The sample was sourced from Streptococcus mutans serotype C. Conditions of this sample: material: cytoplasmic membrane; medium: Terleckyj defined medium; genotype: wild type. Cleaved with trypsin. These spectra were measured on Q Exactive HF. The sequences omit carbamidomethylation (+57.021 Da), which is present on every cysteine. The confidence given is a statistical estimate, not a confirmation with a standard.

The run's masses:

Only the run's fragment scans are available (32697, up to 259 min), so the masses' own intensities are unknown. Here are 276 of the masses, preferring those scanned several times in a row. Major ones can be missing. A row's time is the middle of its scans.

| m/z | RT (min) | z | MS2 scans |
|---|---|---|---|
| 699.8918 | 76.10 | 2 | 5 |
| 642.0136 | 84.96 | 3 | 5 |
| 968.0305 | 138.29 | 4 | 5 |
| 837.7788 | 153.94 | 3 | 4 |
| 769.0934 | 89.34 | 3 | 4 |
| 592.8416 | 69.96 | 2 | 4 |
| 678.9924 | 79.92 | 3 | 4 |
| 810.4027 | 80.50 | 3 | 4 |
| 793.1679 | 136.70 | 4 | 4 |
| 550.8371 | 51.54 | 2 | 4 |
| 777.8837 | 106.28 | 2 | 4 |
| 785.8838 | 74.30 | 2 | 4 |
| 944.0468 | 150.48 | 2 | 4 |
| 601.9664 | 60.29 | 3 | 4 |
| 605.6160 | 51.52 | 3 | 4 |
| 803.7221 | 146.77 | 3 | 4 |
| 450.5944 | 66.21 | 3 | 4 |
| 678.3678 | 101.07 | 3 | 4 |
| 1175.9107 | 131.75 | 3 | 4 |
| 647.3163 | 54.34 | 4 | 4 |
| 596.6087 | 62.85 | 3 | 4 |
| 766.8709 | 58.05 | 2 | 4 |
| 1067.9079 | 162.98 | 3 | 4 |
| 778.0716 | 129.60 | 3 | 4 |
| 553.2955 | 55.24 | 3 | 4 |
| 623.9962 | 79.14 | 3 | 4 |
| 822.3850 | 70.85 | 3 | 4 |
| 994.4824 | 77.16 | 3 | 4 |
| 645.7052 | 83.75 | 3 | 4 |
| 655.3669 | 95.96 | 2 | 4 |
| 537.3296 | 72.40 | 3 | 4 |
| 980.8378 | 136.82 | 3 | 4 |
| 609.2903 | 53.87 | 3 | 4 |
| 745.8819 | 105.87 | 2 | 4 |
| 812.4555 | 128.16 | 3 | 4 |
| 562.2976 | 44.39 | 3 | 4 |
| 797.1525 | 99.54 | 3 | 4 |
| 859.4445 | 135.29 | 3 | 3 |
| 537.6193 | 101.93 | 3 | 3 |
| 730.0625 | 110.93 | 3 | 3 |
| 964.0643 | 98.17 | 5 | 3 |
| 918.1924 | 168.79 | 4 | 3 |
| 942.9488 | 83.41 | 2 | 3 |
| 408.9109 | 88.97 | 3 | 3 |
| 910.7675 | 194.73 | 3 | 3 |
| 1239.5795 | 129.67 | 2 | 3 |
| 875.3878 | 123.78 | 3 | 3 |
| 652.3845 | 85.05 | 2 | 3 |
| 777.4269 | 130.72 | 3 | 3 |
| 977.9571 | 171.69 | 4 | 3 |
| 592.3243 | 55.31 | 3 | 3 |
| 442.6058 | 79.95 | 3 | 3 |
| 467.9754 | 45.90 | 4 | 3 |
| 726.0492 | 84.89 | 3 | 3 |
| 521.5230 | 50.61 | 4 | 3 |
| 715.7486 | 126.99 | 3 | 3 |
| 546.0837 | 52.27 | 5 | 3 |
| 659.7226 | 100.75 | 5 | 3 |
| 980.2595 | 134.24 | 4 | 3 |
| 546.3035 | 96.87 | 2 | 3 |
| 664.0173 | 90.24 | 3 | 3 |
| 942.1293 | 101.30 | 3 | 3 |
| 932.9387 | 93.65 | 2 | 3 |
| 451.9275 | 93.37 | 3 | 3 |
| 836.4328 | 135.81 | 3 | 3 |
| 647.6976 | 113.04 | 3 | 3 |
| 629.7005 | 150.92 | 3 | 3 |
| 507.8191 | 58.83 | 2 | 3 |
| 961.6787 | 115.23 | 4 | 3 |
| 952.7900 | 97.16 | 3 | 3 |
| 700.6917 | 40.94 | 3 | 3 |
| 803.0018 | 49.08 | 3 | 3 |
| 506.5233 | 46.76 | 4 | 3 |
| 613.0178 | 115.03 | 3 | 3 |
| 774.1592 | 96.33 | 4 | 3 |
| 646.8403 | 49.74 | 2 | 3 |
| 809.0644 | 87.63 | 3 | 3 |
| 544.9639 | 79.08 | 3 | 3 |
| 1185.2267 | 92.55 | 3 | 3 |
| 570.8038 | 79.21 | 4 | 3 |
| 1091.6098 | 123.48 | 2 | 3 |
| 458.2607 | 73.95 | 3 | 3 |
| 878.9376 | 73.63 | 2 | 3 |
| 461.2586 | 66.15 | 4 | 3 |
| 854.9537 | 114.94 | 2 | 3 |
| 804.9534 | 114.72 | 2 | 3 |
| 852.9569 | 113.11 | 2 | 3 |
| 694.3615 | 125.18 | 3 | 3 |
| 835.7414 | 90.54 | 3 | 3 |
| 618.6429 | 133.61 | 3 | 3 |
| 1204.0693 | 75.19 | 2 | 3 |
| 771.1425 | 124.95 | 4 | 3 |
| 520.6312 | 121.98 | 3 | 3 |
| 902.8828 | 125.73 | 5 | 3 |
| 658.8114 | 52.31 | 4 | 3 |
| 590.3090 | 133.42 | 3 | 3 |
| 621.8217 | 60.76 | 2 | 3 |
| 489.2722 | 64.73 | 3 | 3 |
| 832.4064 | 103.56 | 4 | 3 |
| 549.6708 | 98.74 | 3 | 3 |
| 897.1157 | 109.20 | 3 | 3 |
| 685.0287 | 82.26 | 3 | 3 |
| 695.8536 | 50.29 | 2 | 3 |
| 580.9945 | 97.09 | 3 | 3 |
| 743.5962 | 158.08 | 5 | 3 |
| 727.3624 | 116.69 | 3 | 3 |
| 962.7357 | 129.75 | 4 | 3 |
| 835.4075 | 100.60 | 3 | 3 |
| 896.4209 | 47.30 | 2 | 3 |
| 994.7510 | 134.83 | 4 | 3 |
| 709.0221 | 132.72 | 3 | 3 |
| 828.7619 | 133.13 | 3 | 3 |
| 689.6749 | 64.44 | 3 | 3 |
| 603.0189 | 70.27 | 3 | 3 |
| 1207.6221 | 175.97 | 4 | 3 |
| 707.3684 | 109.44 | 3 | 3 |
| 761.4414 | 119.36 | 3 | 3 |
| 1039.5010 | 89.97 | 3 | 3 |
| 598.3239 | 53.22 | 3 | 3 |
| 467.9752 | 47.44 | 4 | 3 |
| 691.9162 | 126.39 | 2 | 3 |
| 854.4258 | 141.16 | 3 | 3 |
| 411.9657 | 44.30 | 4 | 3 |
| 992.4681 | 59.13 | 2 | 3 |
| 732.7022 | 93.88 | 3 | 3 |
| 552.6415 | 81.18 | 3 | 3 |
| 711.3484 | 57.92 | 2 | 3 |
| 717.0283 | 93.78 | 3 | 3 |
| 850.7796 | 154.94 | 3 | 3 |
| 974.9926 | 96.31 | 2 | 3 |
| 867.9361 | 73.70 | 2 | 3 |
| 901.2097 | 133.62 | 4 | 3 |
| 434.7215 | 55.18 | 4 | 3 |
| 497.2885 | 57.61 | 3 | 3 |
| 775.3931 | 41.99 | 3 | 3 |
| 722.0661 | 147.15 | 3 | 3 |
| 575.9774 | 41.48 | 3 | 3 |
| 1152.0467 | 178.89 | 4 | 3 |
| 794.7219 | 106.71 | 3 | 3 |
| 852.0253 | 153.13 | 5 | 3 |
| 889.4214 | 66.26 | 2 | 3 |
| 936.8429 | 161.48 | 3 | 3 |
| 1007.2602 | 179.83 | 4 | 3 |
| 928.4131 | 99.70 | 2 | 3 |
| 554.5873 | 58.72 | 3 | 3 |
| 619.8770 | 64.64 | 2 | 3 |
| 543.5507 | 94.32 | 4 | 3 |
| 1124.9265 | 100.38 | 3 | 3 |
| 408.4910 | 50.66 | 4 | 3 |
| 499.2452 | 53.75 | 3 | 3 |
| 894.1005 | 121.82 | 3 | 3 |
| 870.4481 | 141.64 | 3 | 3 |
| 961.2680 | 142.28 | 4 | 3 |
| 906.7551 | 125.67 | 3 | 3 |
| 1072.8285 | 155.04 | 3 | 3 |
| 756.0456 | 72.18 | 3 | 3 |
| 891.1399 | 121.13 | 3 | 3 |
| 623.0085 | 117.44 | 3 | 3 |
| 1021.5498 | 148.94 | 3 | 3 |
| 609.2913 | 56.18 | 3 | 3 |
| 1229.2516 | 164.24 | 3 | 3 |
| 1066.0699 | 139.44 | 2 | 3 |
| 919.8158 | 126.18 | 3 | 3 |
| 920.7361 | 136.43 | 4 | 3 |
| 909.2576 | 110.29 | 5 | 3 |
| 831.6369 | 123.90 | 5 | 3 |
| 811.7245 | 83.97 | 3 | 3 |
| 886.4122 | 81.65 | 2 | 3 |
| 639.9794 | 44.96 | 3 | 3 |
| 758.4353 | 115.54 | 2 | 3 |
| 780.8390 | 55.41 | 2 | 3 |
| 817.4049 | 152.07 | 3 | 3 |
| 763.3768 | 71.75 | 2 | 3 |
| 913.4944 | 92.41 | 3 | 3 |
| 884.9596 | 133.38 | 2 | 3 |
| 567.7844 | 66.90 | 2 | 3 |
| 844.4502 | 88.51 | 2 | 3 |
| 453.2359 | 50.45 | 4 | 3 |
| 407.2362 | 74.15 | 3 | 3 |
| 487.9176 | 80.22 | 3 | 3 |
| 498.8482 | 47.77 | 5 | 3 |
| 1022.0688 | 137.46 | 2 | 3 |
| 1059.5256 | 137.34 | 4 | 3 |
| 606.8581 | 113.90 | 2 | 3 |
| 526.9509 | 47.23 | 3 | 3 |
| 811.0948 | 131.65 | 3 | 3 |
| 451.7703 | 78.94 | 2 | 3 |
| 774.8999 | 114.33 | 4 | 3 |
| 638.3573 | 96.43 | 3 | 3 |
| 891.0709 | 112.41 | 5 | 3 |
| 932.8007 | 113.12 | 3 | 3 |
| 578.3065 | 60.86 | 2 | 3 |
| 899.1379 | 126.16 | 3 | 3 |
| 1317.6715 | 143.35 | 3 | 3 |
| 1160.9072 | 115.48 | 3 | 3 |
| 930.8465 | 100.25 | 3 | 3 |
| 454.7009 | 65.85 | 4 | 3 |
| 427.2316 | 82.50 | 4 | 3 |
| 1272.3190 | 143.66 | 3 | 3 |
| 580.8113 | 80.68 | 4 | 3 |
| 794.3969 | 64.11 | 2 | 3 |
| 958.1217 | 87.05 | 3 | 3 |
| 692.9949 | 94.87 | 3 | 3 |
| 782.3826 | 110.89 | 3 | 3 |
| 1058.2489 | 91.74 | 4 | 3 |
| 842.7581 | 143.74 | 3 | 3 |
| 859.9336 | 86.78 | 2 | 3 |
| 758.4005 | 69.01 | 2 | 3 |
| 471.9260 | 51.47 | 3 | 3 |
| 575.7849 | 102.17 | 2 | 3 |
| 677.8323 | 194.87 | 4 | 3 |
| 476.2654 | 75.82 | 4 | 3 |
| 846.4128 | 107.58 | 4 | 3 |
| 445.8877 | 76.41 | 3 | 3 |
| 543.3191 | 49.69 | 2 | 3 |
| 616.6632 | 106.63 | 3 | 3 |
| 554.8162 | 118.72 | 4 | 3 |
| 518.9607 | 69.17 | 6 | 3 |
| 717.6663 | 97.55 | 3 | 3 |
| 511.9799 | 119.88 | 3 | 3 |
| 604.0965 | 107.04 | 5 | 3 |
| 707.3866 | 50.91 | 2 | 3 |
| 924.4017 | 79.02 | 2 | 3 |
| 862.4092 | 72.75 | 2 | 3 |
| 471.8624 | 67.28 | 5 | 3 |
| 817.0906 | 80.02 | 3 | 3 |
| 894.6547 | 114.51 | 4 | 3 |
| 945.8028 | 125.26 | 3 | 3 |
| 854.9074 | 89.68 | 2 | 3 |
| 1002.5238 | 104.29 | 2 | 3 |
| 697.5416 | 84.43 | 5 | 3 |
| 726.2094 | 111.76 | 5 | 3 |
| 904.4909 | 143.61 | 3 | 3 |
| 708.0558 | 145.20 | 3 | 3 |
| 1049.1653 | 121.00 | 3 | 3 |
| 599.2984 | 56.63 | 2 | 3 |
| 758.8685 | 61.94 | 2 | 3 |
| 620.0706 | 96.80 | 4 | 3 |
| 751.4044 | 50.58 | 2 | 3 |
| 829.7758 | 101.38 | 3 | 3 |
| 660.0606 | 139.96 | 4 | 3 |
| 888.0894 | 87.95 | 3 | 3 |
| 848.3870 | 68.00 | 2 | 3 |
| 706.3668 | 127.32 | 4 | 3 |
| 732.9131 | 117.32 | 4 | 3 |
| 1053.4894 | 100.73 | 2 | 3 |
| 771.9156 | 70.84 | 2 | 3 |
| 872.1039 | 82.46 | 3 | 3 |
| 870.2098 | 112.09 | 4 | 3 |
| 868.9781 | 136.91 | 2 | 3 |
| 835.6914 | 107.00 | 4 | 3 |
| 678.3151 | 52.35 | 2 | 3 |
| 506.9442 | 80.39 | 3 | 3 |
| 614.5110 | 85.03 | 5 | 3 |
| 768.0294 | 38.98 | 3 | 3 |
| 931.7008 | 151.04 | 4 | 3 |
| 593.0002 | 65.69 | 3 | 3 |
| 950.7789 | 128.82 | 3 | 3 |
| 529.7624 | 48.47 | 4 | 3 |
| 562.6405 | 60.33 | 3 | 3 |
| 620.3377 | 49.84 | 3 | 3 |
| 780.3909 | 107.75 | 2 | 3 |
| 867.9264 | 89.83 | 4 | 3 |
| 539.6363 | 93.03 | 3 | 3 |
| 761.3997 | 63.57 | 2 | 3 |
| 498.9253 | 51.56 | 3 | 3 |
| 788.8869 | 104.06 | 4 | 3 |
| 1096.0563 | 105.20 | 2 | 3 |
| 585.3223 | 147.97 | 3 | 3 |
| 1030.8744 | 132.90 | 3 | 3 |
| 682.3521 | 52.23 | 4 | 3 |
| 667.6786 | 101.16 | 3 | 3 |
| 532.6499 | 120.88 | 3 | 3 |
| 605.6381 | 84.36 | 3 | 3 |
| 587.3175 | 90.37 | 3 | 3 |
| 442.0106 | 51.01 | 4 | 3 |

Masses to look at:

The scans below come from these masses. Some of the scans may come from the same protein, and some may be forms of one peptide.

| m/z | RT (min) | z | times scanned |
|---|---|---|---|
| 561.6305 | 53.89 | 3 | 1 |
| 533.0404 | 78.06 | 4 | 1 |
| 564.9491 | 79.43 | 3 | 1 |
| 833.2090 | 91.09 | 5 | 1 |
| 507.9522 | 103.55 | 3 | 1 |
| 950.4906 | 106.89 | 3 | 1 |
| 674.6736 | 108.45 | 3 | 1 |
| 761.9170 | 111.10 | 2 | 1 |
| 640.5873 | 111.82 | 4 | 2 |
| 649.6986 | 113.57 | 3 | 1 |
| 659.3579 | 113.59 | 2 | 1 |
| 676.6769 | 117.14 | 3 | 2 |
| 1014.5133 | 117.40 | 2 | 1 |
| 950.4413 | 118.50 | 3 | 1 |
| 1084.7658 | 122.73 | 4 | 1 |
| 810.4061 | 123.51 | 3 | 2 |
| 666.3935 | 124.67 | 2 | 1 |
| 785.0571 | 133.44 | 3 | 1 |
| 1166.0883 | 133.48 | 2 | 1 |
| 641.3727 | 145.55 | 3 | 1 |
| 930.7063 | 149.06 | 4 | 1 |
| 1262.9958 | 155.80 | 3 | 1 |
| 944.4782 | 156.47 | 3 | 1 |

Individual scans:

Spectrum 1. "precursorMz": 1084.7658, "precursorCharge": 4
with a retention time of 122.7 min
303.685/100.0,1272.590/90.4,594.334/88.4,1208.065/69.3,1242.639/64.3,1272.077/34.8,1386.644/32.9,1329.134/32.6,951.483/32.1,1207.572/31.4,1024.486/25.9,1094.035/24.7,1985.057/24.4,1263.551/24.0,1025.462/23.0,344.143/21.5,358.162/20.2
Peak annotations: 594.334 y4, 951.483 y7, 1242.639 y9, 1207.572 y19^2+, 344.143 internal DLD, 1208.065 y19^2+ iso1
Matches:
1. GFSYQEAQIALEDLDIENNSENEEELIYKELDKQYR (confidence 60%)
Protein: Regulatory protein RecX (recX, Q8DSK2), if the peptide is right

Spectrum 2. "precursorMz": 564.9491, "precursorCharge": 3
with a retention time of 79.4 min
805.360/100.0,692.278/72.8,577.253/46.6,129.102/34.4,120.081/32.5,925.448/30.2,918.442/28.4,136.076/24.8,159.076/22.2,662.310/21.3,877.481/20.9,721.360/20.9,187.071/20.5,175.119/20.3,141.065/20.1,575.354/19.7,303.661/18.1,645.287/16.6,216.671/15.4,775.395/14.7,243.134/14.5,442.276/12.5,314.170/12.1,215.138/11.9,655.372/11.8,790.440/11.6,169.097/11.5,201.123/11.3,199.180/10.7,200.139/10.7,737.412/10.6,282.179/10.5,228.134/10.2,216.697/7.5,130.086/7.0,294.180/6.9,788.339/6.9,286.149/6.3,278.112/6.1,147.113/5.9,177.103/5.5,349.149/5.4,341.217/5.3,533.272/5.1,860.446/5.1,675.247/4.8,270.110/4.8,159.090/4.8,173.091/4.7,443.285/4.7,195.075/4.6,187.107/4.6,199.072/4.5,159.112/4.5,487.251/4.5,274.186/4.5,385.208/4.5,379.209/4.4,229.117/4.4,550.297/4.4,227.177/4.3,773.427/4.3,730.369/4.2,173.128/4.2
Peak annotations: 175.119 y1, 577.253 y4, 692.278 y5, 805.360 y6, 918.442 y7, 243.134 b2, 314.170 b3, 385.208 b4, 662.310 b6, 775.395 b7, 286.149 y2-NH3, 675.247 y5-NH3, 788.339 y6-NH3, 645.287 b6-NH3, 215.138 a2, 199.180 internal LL-CO, 200.139 internal NL-CO, 201.123 internal LD-CO, 227.177 internal LL, 228.134 internal NL, 229.117 internal LD, 278.112 internal YN, 341.217 internal NLL, 349.149 internal AYN, 136.076 Y immonium
Matches:
1. IEAAYNLLLDNCQR (confidence 99%)
Protein: DNA methylase adenine-specific domain-containing protein (SMU_1979c, Q8DS56)

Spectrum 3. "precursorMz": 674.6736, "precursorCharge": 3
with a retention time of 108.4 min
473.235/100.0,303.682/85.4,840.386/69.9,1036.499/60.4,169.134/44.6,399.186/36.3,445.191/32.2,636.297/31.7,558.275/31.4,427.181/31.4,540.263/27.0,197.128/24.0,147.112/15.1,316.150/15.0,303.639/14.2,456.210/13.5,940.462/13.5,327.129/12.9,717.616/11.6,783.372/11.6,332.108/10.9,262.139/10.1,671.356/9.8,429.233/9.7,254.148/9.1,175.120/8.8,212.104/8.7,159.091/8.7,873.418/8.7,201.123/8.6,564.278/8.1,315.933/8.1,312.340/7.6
Peak annotations: 147.112 y1, 262.139 y2, 473.235 y4, 636.297 y5, 783.372 y6, 840.386 y7, 1036.499 y9, 332.108 b3, 445.191 b4, 558.275 b5, 671.356 b6, 873.418 b8, 456.210 y4-NH3, 427.181 b4-H2O, 540.263 b5-H2O, 169.134 internal PV-CO, 197.128 internal PV, 201.123 internal IS, 212.104 internal PN, 254.148 internal PVG, 316.150 internal SDI, 327.129 internal PND, 429.233 internal SDII, 564.278 internal PVGFY
Matches:
1. ESDIIISDLPVGFYPNDK (confidence 99%)
Protein: DNA methylase adenine-specific domain-containing protein (SMU_1979c, Q8DS56)

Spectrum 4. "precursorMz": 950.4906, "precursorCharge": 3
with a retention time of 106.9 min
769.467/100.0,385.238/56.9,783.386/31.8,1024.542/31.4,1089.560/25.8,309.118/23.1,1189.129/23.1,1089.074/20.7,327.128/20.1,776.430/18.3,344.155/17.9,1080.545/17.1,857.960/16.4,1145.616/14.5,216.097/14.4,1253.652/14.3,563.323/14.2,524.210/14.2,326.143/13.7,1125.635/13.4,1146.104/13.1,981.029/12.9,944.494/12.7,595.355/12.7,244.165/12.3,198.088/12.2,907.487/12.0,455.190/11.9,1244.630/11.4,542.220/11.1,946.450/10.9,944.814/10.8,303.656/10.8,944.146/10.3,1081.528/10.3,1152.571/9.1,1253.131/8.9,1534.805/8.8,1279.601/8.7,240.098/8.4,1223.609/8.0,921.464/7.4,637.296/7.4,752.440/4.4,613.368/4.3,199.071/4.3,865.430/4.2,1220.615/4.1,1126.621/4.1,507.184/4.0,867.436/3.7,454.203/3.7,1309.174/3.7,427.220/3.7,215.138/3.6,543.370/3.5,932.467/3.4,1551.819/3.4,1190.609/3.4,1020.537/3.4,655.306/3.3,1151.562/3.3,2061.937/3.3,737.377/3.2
Peak annotations: 543.370 y4, 769.467 y6, 385.238 y6^2+, 1125.635 y9, 563.323 y9^2+, 776.430 y13^2+, 857.960 y14^2+, 907.487 y15^2+, 981.029 y16^2+, 1024.542 y17^2+, 1089.074 y18^2+, 1145.616 y19^2+, 1189.129 y20^2+, 1253.131 y21^2+, 216.097 b2, 344.155 b3, 752.440 y6-NH3, 1534.805 y13-NH3, 1080.545 y18-NH3^2+, 1244.630 y21-NH3^2+, 198.088 b2-H2O, 199.071 b2-NH3, 326.143 b3-H2O, 327.128 b3-NH3, 454.203 b4-H2O, 455.190 b4-NH3, 542.220 b5-NH3, 655.306 b6-NH3, 1279.601 b11-H2O, 944.146 precursor-H2O^3+, 215.138 internal LT, 427.220 internal PLTD, 595.355 internal PEVLR
Matches:
1. QSQQSLESFVYPLTDLQDPEVLRR at M+1 (confidence 99%)
Protein: DNA methylase adenine-specific domain-containing protein (SMU_1979c, Q8DS56)

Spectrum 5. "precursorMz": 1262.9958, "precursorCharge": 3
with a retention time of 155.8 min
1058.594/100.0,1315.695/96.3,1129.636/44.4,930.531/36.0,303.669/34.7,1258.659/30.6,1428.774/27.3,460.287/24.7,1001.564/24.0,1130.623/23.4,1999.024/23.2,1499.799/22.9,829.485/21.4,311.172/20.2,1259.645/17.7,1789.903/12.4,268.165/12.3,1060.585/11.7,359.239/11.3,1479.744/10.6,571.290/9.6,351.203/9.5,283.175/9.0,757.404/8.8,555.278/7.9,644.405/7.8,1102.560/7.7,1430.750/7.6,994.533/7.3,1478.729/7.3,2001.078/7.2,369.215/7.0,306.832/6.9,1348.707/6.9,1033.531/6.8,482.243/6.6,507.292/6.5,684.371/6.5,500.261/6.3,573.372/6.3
Peak annotations: 359.239 y3, 460.287 y4, 573.372 y5, 644.405 y6, 829.485 y8, 930.531 y9, 1001.564 y10, 1058.594 y11, 1129.636 y12, 1258.659 y13, 1315.695 y14, 1428.774 y15, 1499.799 y16, 1999.024 y21, 757.404 b8, 1478.729 b14, 311.172 b4-H2O, 1102.560 b11-H2O, 268.165 internal PVA, 507.292 internal PGGVPV, 571.290 internal PVATMA, 1479.744 b14 iso1
Matches:
1. ALSGLDSLYSIVQMPGGVPVATMAIGEAGATNAALTALR (confidence 90%)
Protein: N5-carboxyaminoimidazole ribonucleotide mutase (purE, A0AAX1K792)

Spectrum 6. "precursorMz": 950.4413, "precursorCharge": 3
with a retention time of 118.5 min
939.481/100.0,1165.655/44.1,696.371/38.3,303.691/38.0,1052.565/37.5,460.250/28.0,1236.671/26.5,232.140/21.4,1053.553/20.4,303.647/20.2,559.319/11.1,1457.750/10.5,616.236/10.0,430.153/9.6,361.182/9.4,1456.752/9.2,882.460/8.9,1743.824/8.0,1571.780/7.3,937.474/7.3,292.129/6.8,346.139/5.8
Peak annotations: -
Matches: no peptide assigned

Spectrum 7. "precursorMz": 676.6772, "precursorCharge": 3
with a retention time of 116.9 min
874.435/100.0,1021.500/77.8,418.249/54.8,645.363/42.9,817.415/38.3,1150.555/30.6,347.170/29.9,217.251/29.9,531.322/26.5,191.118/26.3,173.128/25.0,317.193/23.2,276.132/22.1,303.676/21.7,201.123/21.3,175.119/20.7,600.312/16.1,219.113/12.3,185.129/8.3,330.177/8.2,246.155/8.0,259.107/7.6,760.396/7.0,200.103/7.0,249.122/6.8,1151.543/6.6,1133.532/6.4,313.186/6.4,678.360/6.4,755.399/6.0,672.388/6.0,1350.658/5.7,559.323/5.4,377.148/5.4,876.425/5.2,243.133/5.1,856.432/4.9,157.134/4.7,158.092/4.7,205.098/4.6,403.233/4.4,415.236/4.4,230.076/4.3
Peak annotations: 175.119 y1, 246.155 y2, 317.193 y3, 531.322 y5, 645.363 y6, 760.396 y7, 817.415 y8, 874.435 y9, 1021.500 y10, 1150.555 y11, 1350.658 y13, 219.113 b2, 347.170 b3, 678.360 b6, 158.092 y1-NH3, 856.432 y9-H2O, 1133.532 y11-NH3, 191.118 a2, 157.134 internal AL-CO, 173.128 internal SL-CO, 185.129 internal AL, 200.103 internal QA, 201.123 internal SL, 205.098 internal FG, 230.076 internal DN, 243.133 internal LE, 276.132 internal FQ, 313.186 internal QAL, 377.148 internal FGGD
Matches:
1. AFQALFSLEFGGDNLTAAR (confidence 99%)
Protein: Transcription antitermination protein NusB (nusB, Q8DSE9)

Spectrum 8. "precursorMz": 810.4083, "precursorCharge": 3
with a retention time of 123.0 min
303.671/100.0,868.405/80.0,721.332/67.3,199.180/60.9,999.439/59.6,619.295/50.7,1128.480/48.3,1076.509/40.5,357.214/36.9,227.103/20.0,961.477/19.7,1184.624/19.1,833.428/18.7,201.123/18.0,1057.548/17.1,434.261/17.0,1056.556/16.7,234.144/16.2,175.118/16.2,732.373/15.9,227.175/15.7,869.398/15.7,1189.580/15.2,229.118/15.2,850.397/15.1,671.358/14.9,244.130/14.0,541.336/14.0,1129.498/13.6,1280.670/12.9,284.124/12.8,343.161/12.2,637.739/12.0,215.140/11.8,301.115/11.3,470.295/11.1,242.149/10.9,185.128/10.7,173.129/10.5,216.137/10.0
Peak annotations: 234.144 y2, 434.261 y4, 721.332 y7, 868.405 y8, 999.439 y9, 1128.480 y10, 227.175 b2, 470.295 b5, 850.397 y8-H2O, 1184.624 b12-H2O, 199.180 a2, 173.129 internal IS-CO, 185.128 internal LA, 201.123 internal IS, 229.118 internal VE, 242.149 internal LAG, 244.130 internal SGV, 301.115 internal GQD, 357.214 internal ISGV
Matches:
1. LISGVLAGQDFTVEMFGDDSLSK (confidence 90%)
Protein: 3-phosphoshikimate 1-carboxyvinyltransferase (aroA, Q8DUV8)

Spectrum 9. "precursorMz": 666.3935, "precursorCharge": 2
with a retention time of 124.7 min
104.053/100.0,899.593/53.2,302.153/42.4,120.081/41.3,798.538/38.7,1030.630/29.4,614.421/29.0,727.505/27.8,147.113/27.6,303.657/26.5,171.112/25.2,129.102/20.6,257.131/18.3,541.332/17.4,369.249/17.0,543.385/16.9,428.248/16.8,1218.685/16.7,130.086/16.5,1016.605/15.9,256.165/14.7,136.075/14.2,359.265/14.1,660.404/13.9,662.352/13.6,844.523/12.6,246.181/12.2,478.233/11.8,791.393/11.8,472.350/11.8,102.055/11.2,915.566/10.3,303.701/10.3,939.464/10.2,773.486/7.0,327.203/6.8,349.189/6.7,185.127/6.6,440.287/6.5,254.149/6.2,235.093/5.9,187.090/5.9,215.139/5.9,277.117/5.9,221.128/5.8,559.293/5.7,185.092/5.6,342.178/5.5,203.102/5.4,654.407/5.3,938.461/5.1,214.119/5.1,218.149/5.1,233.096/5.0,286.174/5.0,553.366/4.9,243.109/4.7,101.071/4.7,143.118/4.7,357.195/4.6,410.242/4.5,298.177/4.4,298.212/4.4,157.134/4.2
Peak annotations: 147.113 y1, 246.181 y2, 359.265 y3, 472.350 y4, 543.385 y5, 614.421 y6, 727.505 y7, 798.538 y8, 899.593 y9, 1030.630 y10, 1218.685 y12, 171.112 b2, 302.153 b3, 129.102 y1-H2O, 130.086 y1-NH3, 143.118 a2, 157.134 internal AI-CO, 185.127 internal AI, 233.096 internal MT, 256.165 internal AIA, 286.174 internal TAI, 298.212 internal ALL, 327.203 internal AIAA, 369.249 internal IAAL, 104.053 M immonium
Matches:
1. IGMMTAIAALLVK (confidence 99%)
Protein: 3-phosphoshikimate 1-carboxyvinyltransferase (aroA, Q8DUV8)
Probably co-isolated: VNQIGTLTETFEAIEMAK, charge 3, m/z 665.67; its peaks: 214.119 b2, 218.149 y2, 342.178 b3, 349.189 y3, 478.233 y4, 662.352 y6, 791.393 y7, 938.461 y8

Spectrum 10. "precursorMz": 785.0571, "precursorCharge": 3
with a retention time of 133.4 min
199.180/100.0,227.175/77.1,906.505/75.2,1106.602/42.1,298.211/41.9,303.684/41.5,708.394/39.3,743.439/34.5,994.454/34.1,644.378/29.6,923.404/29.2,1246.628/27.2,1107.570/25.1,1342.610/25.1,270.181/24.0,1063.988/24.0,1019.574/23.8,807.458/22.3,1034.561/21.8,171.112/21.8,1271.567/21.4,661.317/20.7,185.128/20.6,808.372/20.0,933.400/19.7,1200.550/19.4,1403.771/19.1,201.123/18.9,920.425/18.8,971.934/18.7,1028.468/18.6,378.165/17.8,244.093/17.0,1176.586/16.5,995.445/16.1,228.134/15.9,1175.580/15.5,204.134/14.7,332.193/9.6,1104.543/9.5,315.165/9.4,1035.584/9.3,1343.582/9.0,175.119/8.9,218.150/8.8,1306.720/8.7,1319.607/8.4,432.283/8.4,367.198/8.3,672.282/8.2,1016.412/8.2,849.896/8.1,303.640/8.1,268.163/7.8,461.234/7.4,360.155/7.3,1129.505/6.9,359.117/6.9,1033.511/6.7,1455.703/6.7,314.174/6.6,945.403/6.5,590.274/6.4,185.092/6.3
Peak annotations: 204.134 y2, 332.193 y3, 461.234 y4, 590.274 y5, 661.317 y6, 808.372 y7, 945.403 y8, 1016.412 y9, 1129.505 y10, 1200.550 y11, 1271.567 y12, 1342.610 y13, 1455.703 y14, 849.896 y16^2+, 971.934 y18^2+, 1028.468 y19^2+, 1063.988 y20^2+, 227.175 b2, 298.211 b3, 315.165 y3-NH3, 199.180 a2, 359.117 internal DQD
Matches:
1. ILAIEDQDLAAALADFAEEQGK and a sodium ion in place of a proton (+21.982 Da), position not fixed by the fragments (confidence 90%)
Protein: N5-carboxyaminoimidazole ribonucleotide mutase (purE, A0AAX1K792)

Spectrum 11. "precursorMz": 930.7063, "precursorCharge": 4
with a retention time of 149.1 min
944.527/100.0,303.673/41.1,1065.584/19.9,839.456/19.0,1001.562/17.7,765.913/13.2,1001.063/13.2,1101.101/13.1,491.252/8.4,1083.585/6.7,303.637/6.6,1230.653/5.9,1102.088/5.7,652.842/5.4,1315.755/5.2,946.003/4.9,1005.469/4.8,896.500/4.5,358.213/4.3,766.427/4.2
Peak annotations: 491.252 y3, 303.637 y4^2+, 652.842 y11^2+, 765.913 y13^2+, 839.456 y14^2+, 944.527 y16^2+, 1001.063 y17^2+, 1065.584 y18^2+, 1101.101 y19^2+, 358.213 internal PLF, 1001.562 y17^2+ iso1
Matches:
1. FAYTYDKNEEEEAELPLFLLTLIQGVSDCRR (confidence 90%)
Protein: Transcription antitermination protein NusB (nusB, Q8DSE9)

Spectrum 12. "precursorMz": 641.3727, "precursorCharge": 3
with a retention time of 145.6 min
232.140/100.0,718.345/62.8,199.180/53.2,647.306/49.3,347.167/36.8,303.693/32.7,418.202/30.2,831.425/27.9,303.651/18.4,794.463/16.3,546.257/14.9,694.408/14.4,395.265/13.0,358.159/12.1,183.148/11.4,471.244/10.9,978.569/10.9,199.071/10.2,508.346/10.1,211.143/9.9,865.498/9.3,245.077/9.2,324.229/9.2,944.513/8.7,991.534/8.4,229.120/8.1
Peak annotations: 232.140 y2, 347.167 y3, 418.202 y4, 546.257 y5, 647.306 y6, 718.345 y7, 831.425 y8, 944.513 y9, 471.244 b4, 794.463 b7, 978.569 b9, 199.180 a2, 183.148 internal LP-CO, 211.143 internal LP, 229.120 internal ID, 245.077 internal DE, 324.229 internal LPI, 358.159 internal IDE, 395.265 internal PIIA, 508.346 internal PIIAL
Matches:
1. LIDELPIIALLATQAN[+0.9840]GR (confidence 99%)
Protein: 3-phosphoshikimate 1-carboxyvinyltransferase (aroA, Q8DUV8)

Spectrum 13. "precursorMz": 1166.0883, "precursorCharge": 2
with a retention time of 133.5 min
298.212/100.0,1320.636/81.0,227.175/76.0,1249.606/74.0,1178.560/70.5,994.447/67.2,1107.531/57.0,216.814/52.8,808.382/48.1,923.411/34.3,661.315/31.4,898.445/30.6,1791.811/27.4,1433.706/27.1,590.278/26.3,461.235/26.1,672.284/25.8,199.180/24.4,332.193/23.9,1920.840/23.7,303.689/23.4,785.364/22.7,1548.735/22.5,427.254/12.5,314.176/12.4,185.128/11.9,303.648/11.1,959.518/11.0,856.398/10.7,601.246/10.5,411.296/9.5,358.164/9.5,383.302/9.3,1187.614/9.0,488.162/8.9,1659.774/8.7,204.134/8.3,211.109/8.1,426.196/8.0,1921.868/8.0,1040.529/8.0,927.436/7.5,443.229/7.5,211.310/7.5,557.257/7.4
Compared with scan 10, the neutral mass is about 21.99 Da lighter. Shared peaks include that scan's b2, b3, y2, y3, y4, y5, y6 and y7. Moved by the same mass: scan 10's y8 to 923.411, y9 to 994.447, y10 to 1107.531, y11 to 1178.560, y12 to 1249.606.
Peak annotations: 204.134 y2, 332.193 y3, 461.235 y4, 590.278 y5, 661.315 y6, 808.382 y7, 923.411 y8, 994.447 y9, 1107.531 y10, 1178.560 y11, 1249.606 y12, 1320.636 y13, 227.175 b2, 298.212 b3, 411.296 b4, 898.445 b8, 443.229 y4-H2O, 1659.774 y16-NH3, 199.180 a2, 383.302 a4, 185.128 internal LA, 427.254 internal LAIE, 488.162 internal EDQD
Matches:
1. ILAIEDQDLAAALADFAEEQGK (confidence 99%)
Protein: N5-carboxyaminoimidazole ribonucleotide mutase (purE, A0AAX1K792)

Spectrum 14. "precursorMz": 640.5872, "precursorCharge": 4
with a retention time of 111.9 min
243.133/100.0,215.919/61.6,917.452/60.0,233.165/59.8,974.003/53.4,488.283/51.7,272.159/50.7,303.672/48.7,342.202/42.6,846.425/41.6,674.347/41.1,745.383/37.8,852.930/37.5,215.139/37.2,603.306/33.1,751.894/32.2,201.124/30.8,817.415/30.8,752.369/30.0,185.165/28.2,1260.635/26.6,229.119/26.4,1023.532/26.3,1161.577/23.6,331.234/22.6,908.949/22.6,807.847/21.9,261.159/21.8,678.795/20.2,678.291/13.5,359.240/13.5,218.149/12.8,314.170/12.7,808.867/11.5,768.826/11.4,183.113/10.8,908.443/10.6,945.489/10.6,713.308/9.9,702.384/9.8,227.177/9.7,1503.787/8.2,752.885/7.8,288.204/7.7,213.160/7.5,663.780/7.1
Peak annotations: 218.149 y2, 331.234 y3, 1161.577 y10, 1260.635 y11, 751.894 y14^2+, 817.415 y15^2+, 852.930 y16^2+, 917.452 y17^2+, 974.003 y18^2+, 1023.532 y19^2+, 272.159 b3, 201.124 y2-NH3, 908.443 y17-H2O^2+, 908.949 y17-NH3^2+, 314.170 internal IEA, 342.202 internal LEV
Matches:
1. TGILEVIEAMGGKVELSDRDDLAK (confidence 90%)
Protein: 3-phosphoshikimate 1-carboxyvinyltransferase (aroA, Q8DUV8)

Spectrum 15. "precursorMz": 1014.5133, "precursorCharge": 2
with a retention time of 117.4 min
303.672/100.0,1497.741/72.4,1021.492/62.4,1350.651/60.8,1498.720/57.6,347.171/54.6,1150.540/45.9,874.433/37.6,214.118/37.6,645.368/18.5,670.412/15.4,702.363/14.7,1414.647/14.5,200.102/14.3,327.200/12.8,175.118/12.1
The same neutral mass as scan 7, in a different charge state. The peaks in common include scan 7's b3, y1, y6, y9, y10, y11 and y13.
Peak annotations: 175.118 y1, 645.368 y6, 874.433 y9, 1021.492 y10, 1150.540 y11, 1350.651 y13, 1497.741 y14, 347.171 b3, 200.102 internal QA
Matches:
1. AFQALFSLEFGGDNLTAAR (confidence 90%)
Protein: Transcription antitermination protein NusB (nusB, Q8DSE9)

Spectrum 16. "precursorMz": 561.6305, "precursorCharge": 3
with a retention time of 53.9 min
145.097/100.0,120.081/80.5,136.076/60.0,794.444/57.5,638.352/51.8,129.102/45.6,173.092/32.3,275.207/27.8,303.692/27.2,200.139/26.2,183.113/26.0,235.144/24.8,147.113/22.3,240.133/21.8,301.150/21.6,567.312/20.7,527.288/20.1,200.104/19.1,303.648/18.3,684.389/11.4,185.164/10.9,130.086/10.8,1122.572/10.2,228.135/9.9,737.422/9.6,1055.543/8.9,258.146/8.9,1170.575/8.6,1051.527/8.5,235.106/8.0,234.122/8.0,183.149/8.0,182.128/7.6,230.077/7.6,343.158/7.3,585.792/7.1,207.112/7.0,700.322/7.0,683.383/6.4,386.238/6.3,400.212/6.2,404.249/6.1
Peak annotations: 147.113 y1, 275.207 y2, 404.249 y3, 567.312 y4, 638.352 y5, 737.422 y6, 794.444 y7, 1055.543 y9, 1170.575 y10, 585.792 y10^2+, 173.092 b2, 301.150 b3, 129.102 y1-H2O, 130.086 y1-NH3, 386.238 y3-H2O, 145.097 a2, 200.104 internal AQ, 200.139 internal QV-CO, 207.112 internal AY-CO, 228.135 internal QV, 230.077 internal DN, 235.106 internal AY, 240.133 internal EK-H2O, 258.146 internal EK, 343.158 internal LDN, 120.081 F immonium, 136.076 Y immonium
Matches:
1. TAQVLDNFGVAYEKK (confidence 99%)
Protein: N5-carboxyaminoimidazole ribonucleotide mutase (purE, A0AAX1K792)

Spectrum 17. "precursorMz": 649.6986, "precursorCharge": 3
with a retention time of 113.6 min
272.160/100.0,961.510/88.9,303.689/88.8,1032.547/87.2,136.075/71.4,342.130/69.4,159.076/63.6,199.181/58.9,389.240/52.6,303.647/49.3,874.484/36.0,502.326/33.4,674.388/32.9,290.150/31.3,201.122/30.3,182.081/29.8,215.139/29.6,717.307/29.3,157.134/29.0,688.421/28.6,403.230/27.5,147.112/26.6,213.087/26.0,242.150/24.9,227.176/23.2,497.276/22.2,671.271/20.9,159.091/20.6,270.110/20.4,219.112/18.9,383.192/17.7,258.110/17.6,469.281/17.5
Peak annotations: 147.112 y1, 389.240 y3, 502.326 y4, 688.421 y6, 874.484 y8, 961.510 y9, 1032.547 y10, 159.076 b2, 272.160 b3, 674.388 b7, 199.181 internal LI-CO, 219.112 internal FA, 227.176 internal LI, 242.150 internal LQ, 290.150 internal FAA, 403.230 internal IFAA
Matches:
1. SALIFAALQASGESVIIEK (confidence 99%)
Protein: 3-phosphoshikimate 1-carboxyvinyltransferase (aroA, Q8DUV8)

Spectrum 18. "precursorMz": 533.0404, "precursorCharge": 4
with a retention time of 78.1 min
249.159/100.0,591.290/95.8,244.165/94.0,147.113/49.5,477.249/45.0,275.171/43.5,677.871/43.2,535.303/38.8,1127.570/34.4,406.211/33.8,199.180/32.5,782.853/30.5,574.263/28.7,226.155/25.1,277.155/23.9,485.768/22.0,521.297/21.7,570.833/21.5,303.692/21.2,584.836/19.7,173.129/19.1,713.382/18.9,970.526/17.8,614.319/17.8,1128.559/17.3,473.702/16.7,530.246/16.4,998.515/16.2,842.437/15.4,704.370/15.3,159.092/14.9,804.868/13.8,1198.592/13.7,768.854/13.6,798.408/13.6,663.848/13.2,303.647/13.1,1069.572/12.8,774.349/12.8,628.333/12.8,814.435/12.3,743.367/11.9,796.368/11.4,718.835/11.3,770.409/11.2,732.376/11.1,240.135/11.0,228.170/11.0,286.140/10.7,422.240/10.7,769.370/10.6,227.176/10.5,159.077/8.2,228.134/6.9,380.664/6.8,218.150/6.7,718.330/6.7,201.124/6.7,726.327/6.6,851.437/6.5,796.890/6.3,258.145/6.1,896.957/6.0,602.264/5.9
Peak annotations: 147.113 y1, 218.150 y2, 275.171 y3, 406.211 y4, 477.249 y5, 591.290 y6, 704.370 y7, 228.170 b2, 970.526 b8, 485.768 b8^2+, 535.303 b9^2+, 584.836 b10^2+, 677.871 b12^2+, 713.382 b13^2+, 201.124 y2-NH3, 258.145 y3-NH3, 574.263 y6-NH3, 770.409 y15-NH3^2+, 286.140 internal VAD
Matches:
1. VKETDRIQVVADALNAMGAK (confidence 99%)
Protein: 3-phosphoshikimate 1-carboxyvinyltransferase (aroA, Q8DUV8)

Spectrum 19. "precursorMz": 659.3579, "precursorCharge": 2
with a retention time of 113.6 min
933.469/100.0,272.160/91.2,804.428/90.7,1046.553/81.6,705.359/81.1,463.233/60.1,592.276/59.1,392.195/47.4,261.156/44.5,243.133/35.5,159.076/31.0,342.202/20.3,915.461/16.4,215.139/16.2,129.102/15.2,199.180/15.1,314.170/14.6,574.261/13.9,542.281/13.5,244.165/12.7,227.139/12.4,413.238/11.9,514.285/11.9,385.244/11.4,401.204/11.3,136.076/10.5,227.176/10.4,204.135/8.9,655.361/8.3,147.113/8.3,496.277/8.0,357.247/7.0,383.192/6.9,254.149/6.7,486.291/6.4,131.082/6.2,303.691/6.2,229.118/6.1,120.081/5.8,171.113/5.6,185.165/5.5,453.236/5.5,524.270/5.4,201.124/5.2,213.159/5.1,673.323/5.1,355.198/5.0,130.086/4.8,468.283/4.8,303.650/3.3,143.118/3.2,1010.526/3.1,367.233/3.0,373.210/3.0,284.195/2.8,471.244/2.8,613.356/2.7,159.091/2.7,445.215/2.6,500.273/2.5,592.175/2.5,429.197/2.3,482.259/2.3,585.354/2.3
Peak annotations: 147.113 y1, 204.135 y2, 261.156 y3, 392.195 y4, 463.233 y5, 592.276 y6, 705.359 y7, 804.428 y8, 933.469 y9, 1046.553 y10, 159.076 b2, 272.160 b3, 385.244 b4, 514.285 b5, 613.356 b6, 129.102 y1-H2O, 130.086 y1-NH3, 574.261 y6-H2O, 915.461 y9-H2O, 254.149 b3-H2O, 367.233 b4-H2O, 496.277 b5-H2O, 131.082 a2, 244.165 a3, 357.247 a4, 486.291 a5, 143.118 internal GI-CO, 171.113 internal GI, 185.165 internal VI-CO, 199.180 internal IL-CO, 201.124 internal EV-CO, 213.159 internal VI, 215.139 internal LE-CO, 227.176 internal IL, 229.118 internal EV, 243.133 internal LE, 284.195 internal GIL, 314.170 internal IEA, 342.202 internal LEV, 413.238 internal GILE, 471.244 internal EVIE
Matches:
1. TGILEVIEAMGGK (confidence 99%)
Protein: 3-phosphoshikimate 1-carboxyvinyltransferase (aroA, Q8DUV8)

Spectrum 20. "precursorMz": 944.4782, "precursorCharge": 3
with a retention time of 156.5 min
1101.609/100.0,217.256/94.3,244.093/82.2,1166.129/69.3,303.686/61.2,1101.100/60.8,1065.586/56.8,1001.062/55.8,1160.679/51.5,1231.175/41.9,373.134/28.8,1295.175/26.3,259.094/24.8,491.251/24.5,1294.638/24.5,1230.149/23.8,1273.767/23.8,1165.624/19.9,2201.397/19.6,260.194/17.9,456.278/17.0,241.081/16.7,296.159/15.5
Compared with scan 11, the neutral mass is about 888.38 Da lighter. Shared peaks include scan 11's y3, y17^2+, y18^2+ and y19^2+.
Peak annotations: 491.251 y3, 1001.062 y17^2+, 1065.586 y18^2+, 1101.100 y19^2+, 1165.624 y20^2+, 1230.149 y21^2+, 244.093 b2, 373.134 b3, 456.278 internal TLIQ, 1101.609 y19^2+ iso1
Matches:
1. NEEEEAELPLFLLTLIQGVSDCRR (confidence 90%)
Protein: Transcription antitermination protein NusB (nusB, Q8DSE9)

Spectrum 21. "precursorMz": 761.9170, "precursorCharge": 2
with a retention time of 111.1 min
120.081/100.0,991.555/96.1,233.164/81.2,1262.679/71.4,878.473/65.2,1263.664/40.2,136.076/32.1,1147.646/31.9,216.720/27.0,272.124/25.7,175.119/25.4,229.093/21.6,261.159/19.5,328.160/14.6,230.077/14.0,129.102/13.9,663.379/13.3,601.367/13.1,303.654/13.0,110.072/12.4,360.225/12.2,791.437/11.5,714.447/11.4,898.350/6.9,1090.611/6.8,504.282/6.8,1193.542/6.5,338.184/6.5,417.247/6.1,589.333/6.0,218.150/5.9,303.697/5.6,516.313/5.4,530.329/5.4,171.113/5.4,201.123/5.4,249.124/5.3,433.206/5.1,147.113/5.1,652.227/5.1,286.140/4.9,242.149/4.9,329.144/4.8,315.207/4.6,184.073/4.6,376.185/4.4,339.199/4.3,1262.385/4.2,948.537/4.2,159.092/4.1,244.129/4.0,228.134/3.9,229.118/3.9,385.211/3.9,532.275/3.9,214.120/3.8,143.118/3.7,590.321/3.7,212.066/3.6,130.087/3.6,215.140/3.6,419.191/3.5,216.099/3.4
Peak annotations: 175.119 y1, 417.247 y3, 516.313 y4, 663.379 y5, 791.437 y6, 878.473 y7, 991.555 y8, 1090.611 y9, 1147.646 y10, 1262.679 y11, 261.159 b2, 376.185 b3, 433.206 b4, 532.275 b5, 233.164 a2, 504.282 a5, 201.123 internal LS, 216.099 internal SQ, 229.118 internal IN[+0.9840], 272.124 internal N[+0.9840]GV, 286.140 internal IN[+0.9840]G, 360.225 internal FVL, 120.081 F immonium
Matches:
1. FIN[+0.9840]GVLSQFVLER (confidence 99%)
Protein: Transcription antitermination protein NusB (nusB, Q8DSE9)

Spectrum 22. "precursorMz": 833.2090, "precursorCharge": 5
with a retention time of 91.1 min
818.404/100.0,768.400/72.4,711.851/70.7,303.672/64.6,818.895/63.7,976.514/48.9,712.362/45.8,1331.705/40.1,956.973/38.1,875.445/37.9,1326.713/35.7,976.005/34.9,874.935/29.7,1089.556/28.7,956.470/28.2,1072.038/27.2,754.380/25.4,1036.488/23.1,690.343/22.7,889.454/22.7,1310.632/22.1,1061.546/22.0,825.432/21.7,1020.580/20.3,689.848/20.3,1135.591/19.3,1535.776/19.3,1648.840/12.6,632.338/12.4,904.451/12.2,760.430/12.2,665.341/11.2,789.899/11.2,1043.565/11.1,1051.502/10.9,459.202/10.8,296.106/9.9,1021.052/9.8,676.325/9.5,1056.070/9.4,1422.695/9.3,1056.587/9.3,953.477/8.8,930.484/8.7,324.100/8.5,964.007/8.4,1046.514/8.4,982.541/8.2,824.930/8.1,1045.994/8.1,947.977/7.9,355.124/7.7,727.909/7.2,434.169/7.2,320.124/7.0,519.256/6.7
Peak annotations: 632.338 y5, 760.430 y6, 1020.580 y8, 1135.591 y9, 689.848 y12^2+, 754.380 y13^2+, 789.899 y14^2+, 818.404 y15^2+, 874.935 y16^2+, 956.470 y17^2+, 1036.488 y18^2+, 676.325 b11^2+, 1422.695 b12, 711.851 b12^2+, 1535.776 b13, 768.400 b13^2+, 1648.840 b14, 824.930 b14^2+, 889.454 b15^2+, 953.477 b16^2+, 947.977 y17-NH3^2+, 296.106 internal CY-CO, 324.100 internal CY, 956.973 y17^2+ iso1
Matches:
1. LETQLHTHLYDALIEQNACYLGAEGADDFIKENNKK (confidence 90%)
Protein: DNA methylase adenine-specific domain-containing protein (SMU_1979c, Q8DS56)

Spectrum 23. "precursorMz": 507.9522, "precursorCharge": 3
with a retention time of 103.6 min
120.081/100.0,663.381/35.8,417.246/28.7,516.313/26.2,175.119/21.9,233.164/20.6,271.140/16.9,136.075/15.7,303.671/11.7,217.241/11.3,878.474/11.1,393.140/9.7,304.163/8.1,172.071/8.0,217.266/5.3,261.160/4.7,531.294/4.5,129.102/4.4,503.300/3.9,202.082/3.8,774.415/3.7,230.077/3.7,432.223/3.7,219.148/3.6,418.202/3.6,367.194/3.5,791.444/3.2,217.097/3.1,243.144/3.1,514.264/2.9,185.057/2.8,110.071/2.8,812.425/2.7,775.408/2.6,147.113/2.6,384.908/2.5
Against scan 21, this peptide measures about 0.98 Da lighter. The peaks in common include that scan's b2, y1, y3, y4, y5, y6 and y7. Moved by the same mass: that scan's b4 to 432.223, b5 to 531.294.
Peak annotations: 175.119 y1, 304.163 y2, 417.246 y3, 516.313 y4, 663.381 y5, 791.444 y6, 878.474 y7, 261.160 b2, 432.223 b4, 531.294 b5, 774.415 y6-NH3, 514.264 b5-NH3, 233.164 a2, 503.300 a5, 172.071 internal NG, 271.140 internal NGV, 120.081 F immonium
Matches:
1. FINGVLSQFVLER (confidence 99%)
Protein: Transcription antitermination protein NusB (nusB, Q8DSE9)

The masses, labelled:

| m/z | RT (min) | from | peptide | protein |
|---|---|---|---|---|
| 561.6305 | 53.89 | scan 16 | TAQVLDNFGVAYEKK | purE |
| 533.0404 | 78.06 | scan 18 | VKETDRIQVVADALNAMGAK | aroA |
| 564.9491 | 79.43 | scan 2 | IEAAYNLLLDNCQR | DNA methylase adenine-specific domain-containing protein (Q8DS56) |
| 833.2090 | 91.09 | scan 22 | LETQLHTHLYDALIEQNACYLGAEGADDFIKENNKK | DNA methylase adenine-specific domain-containing protein (Q8DS56) |
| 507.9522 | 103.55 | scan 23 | FINGVLSQFVLER | nusB |
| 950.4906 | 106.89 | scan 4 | QSQQSLESFVYPLTDLQDPEVLRR at M+1 | DNA methylase adenine-specific domain-containing protein (Q8DS56) |
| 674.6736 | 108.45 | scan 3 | ESDIIISDLPVGFYPNDK | DNA methylase adenine-specific domain-containing protein (Q8DS56) |
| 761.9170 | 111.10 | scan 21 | FIN[+0.9840]GVLSQFVLER | nusB |
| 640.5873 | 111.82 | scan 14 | TGILEVIEAMGGKVELSDRDDLAK | aroA |
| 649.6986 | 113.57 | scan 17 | SALIFAALQASGESVIIEK | aroA |
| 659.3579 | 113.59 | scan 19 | TGILEVIEAMGGK | aroA |
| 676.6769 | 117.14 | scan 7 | AFQALFSLEFGGDNLTAAR | nusB |
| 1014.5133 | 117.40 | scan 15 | AFQALFSLEFGGDNLTAAR | nusB |
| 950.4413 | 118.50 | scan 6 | unlabelled | - |
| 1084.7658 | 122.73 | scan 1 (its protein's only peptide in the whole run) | GFSYQEAQIALEDLDIENNSENEEELIYKELDKQYR (uncertain) | recX, if the peptide is right (rests on one peptide) |
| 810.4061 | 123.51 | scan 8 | LISGVLAGQDFTVEMFGDDSLSK | aroA |
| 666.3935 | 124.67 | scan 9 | IGMMTAIAALLVK | aroA |
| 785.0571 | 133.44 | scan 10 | ILAIEDQDLAAALADFAEEQGK + a sodium ion in place of a proton (+21.982 Da) (site open) | purE |
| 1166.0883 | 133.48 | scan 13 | ILAIEDQDLAAALADFAEEQGK | purE |
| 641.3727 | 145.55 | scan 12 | LIDELPIIALLATQAN[+0.9840]GR | aroA |
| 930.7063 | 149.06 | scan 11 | FAYTYDKNEEEEAELPLFLLTLIQGVSDCRR | nusB |
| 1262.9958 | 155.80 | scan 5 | ALSGLDSLYSIVQMPGGVPVATMAIGEAGATNAALTALR | purE |
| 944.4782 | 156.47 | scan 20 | NEEEEAELPLFLLTLIQGVSDCRR | nusB |

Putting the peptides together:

- Scans 2, 3, 4 and 22: 4 peptides of DNA methylase adenine-specific domain-containing protein (SMU_1979c, Q8DS56). These scans cover residues 6-55, 176-193 and 280-303 of its 317 residues.
- Scans 5, 10, 13 and 16: 3 peptides of N5-carboxyaminoimidazole ribonucleotide mutase (purE, A0AAX1K792). These scans cover residues 25-39 and 96-156 of its 166 residues.
- Scans 7, 11, 15, 20, 21 and 23: 4 peptides of Transcription antitermination protein NusB (nusB, Q8DSE9). These scans cover residues 16-65 and 129-141 of its 142 residues.
- Scans 8, 9, 12, 14, 17, 18 and 19: 7 peptides of 3-phosphoshikimate 1-carboxyvinyltransferase (aroA, Q8DUV8). These scans cover residues 97-119, 171-189, 263-286, 310-327, 338-357 and 386-398 of its 427 residues.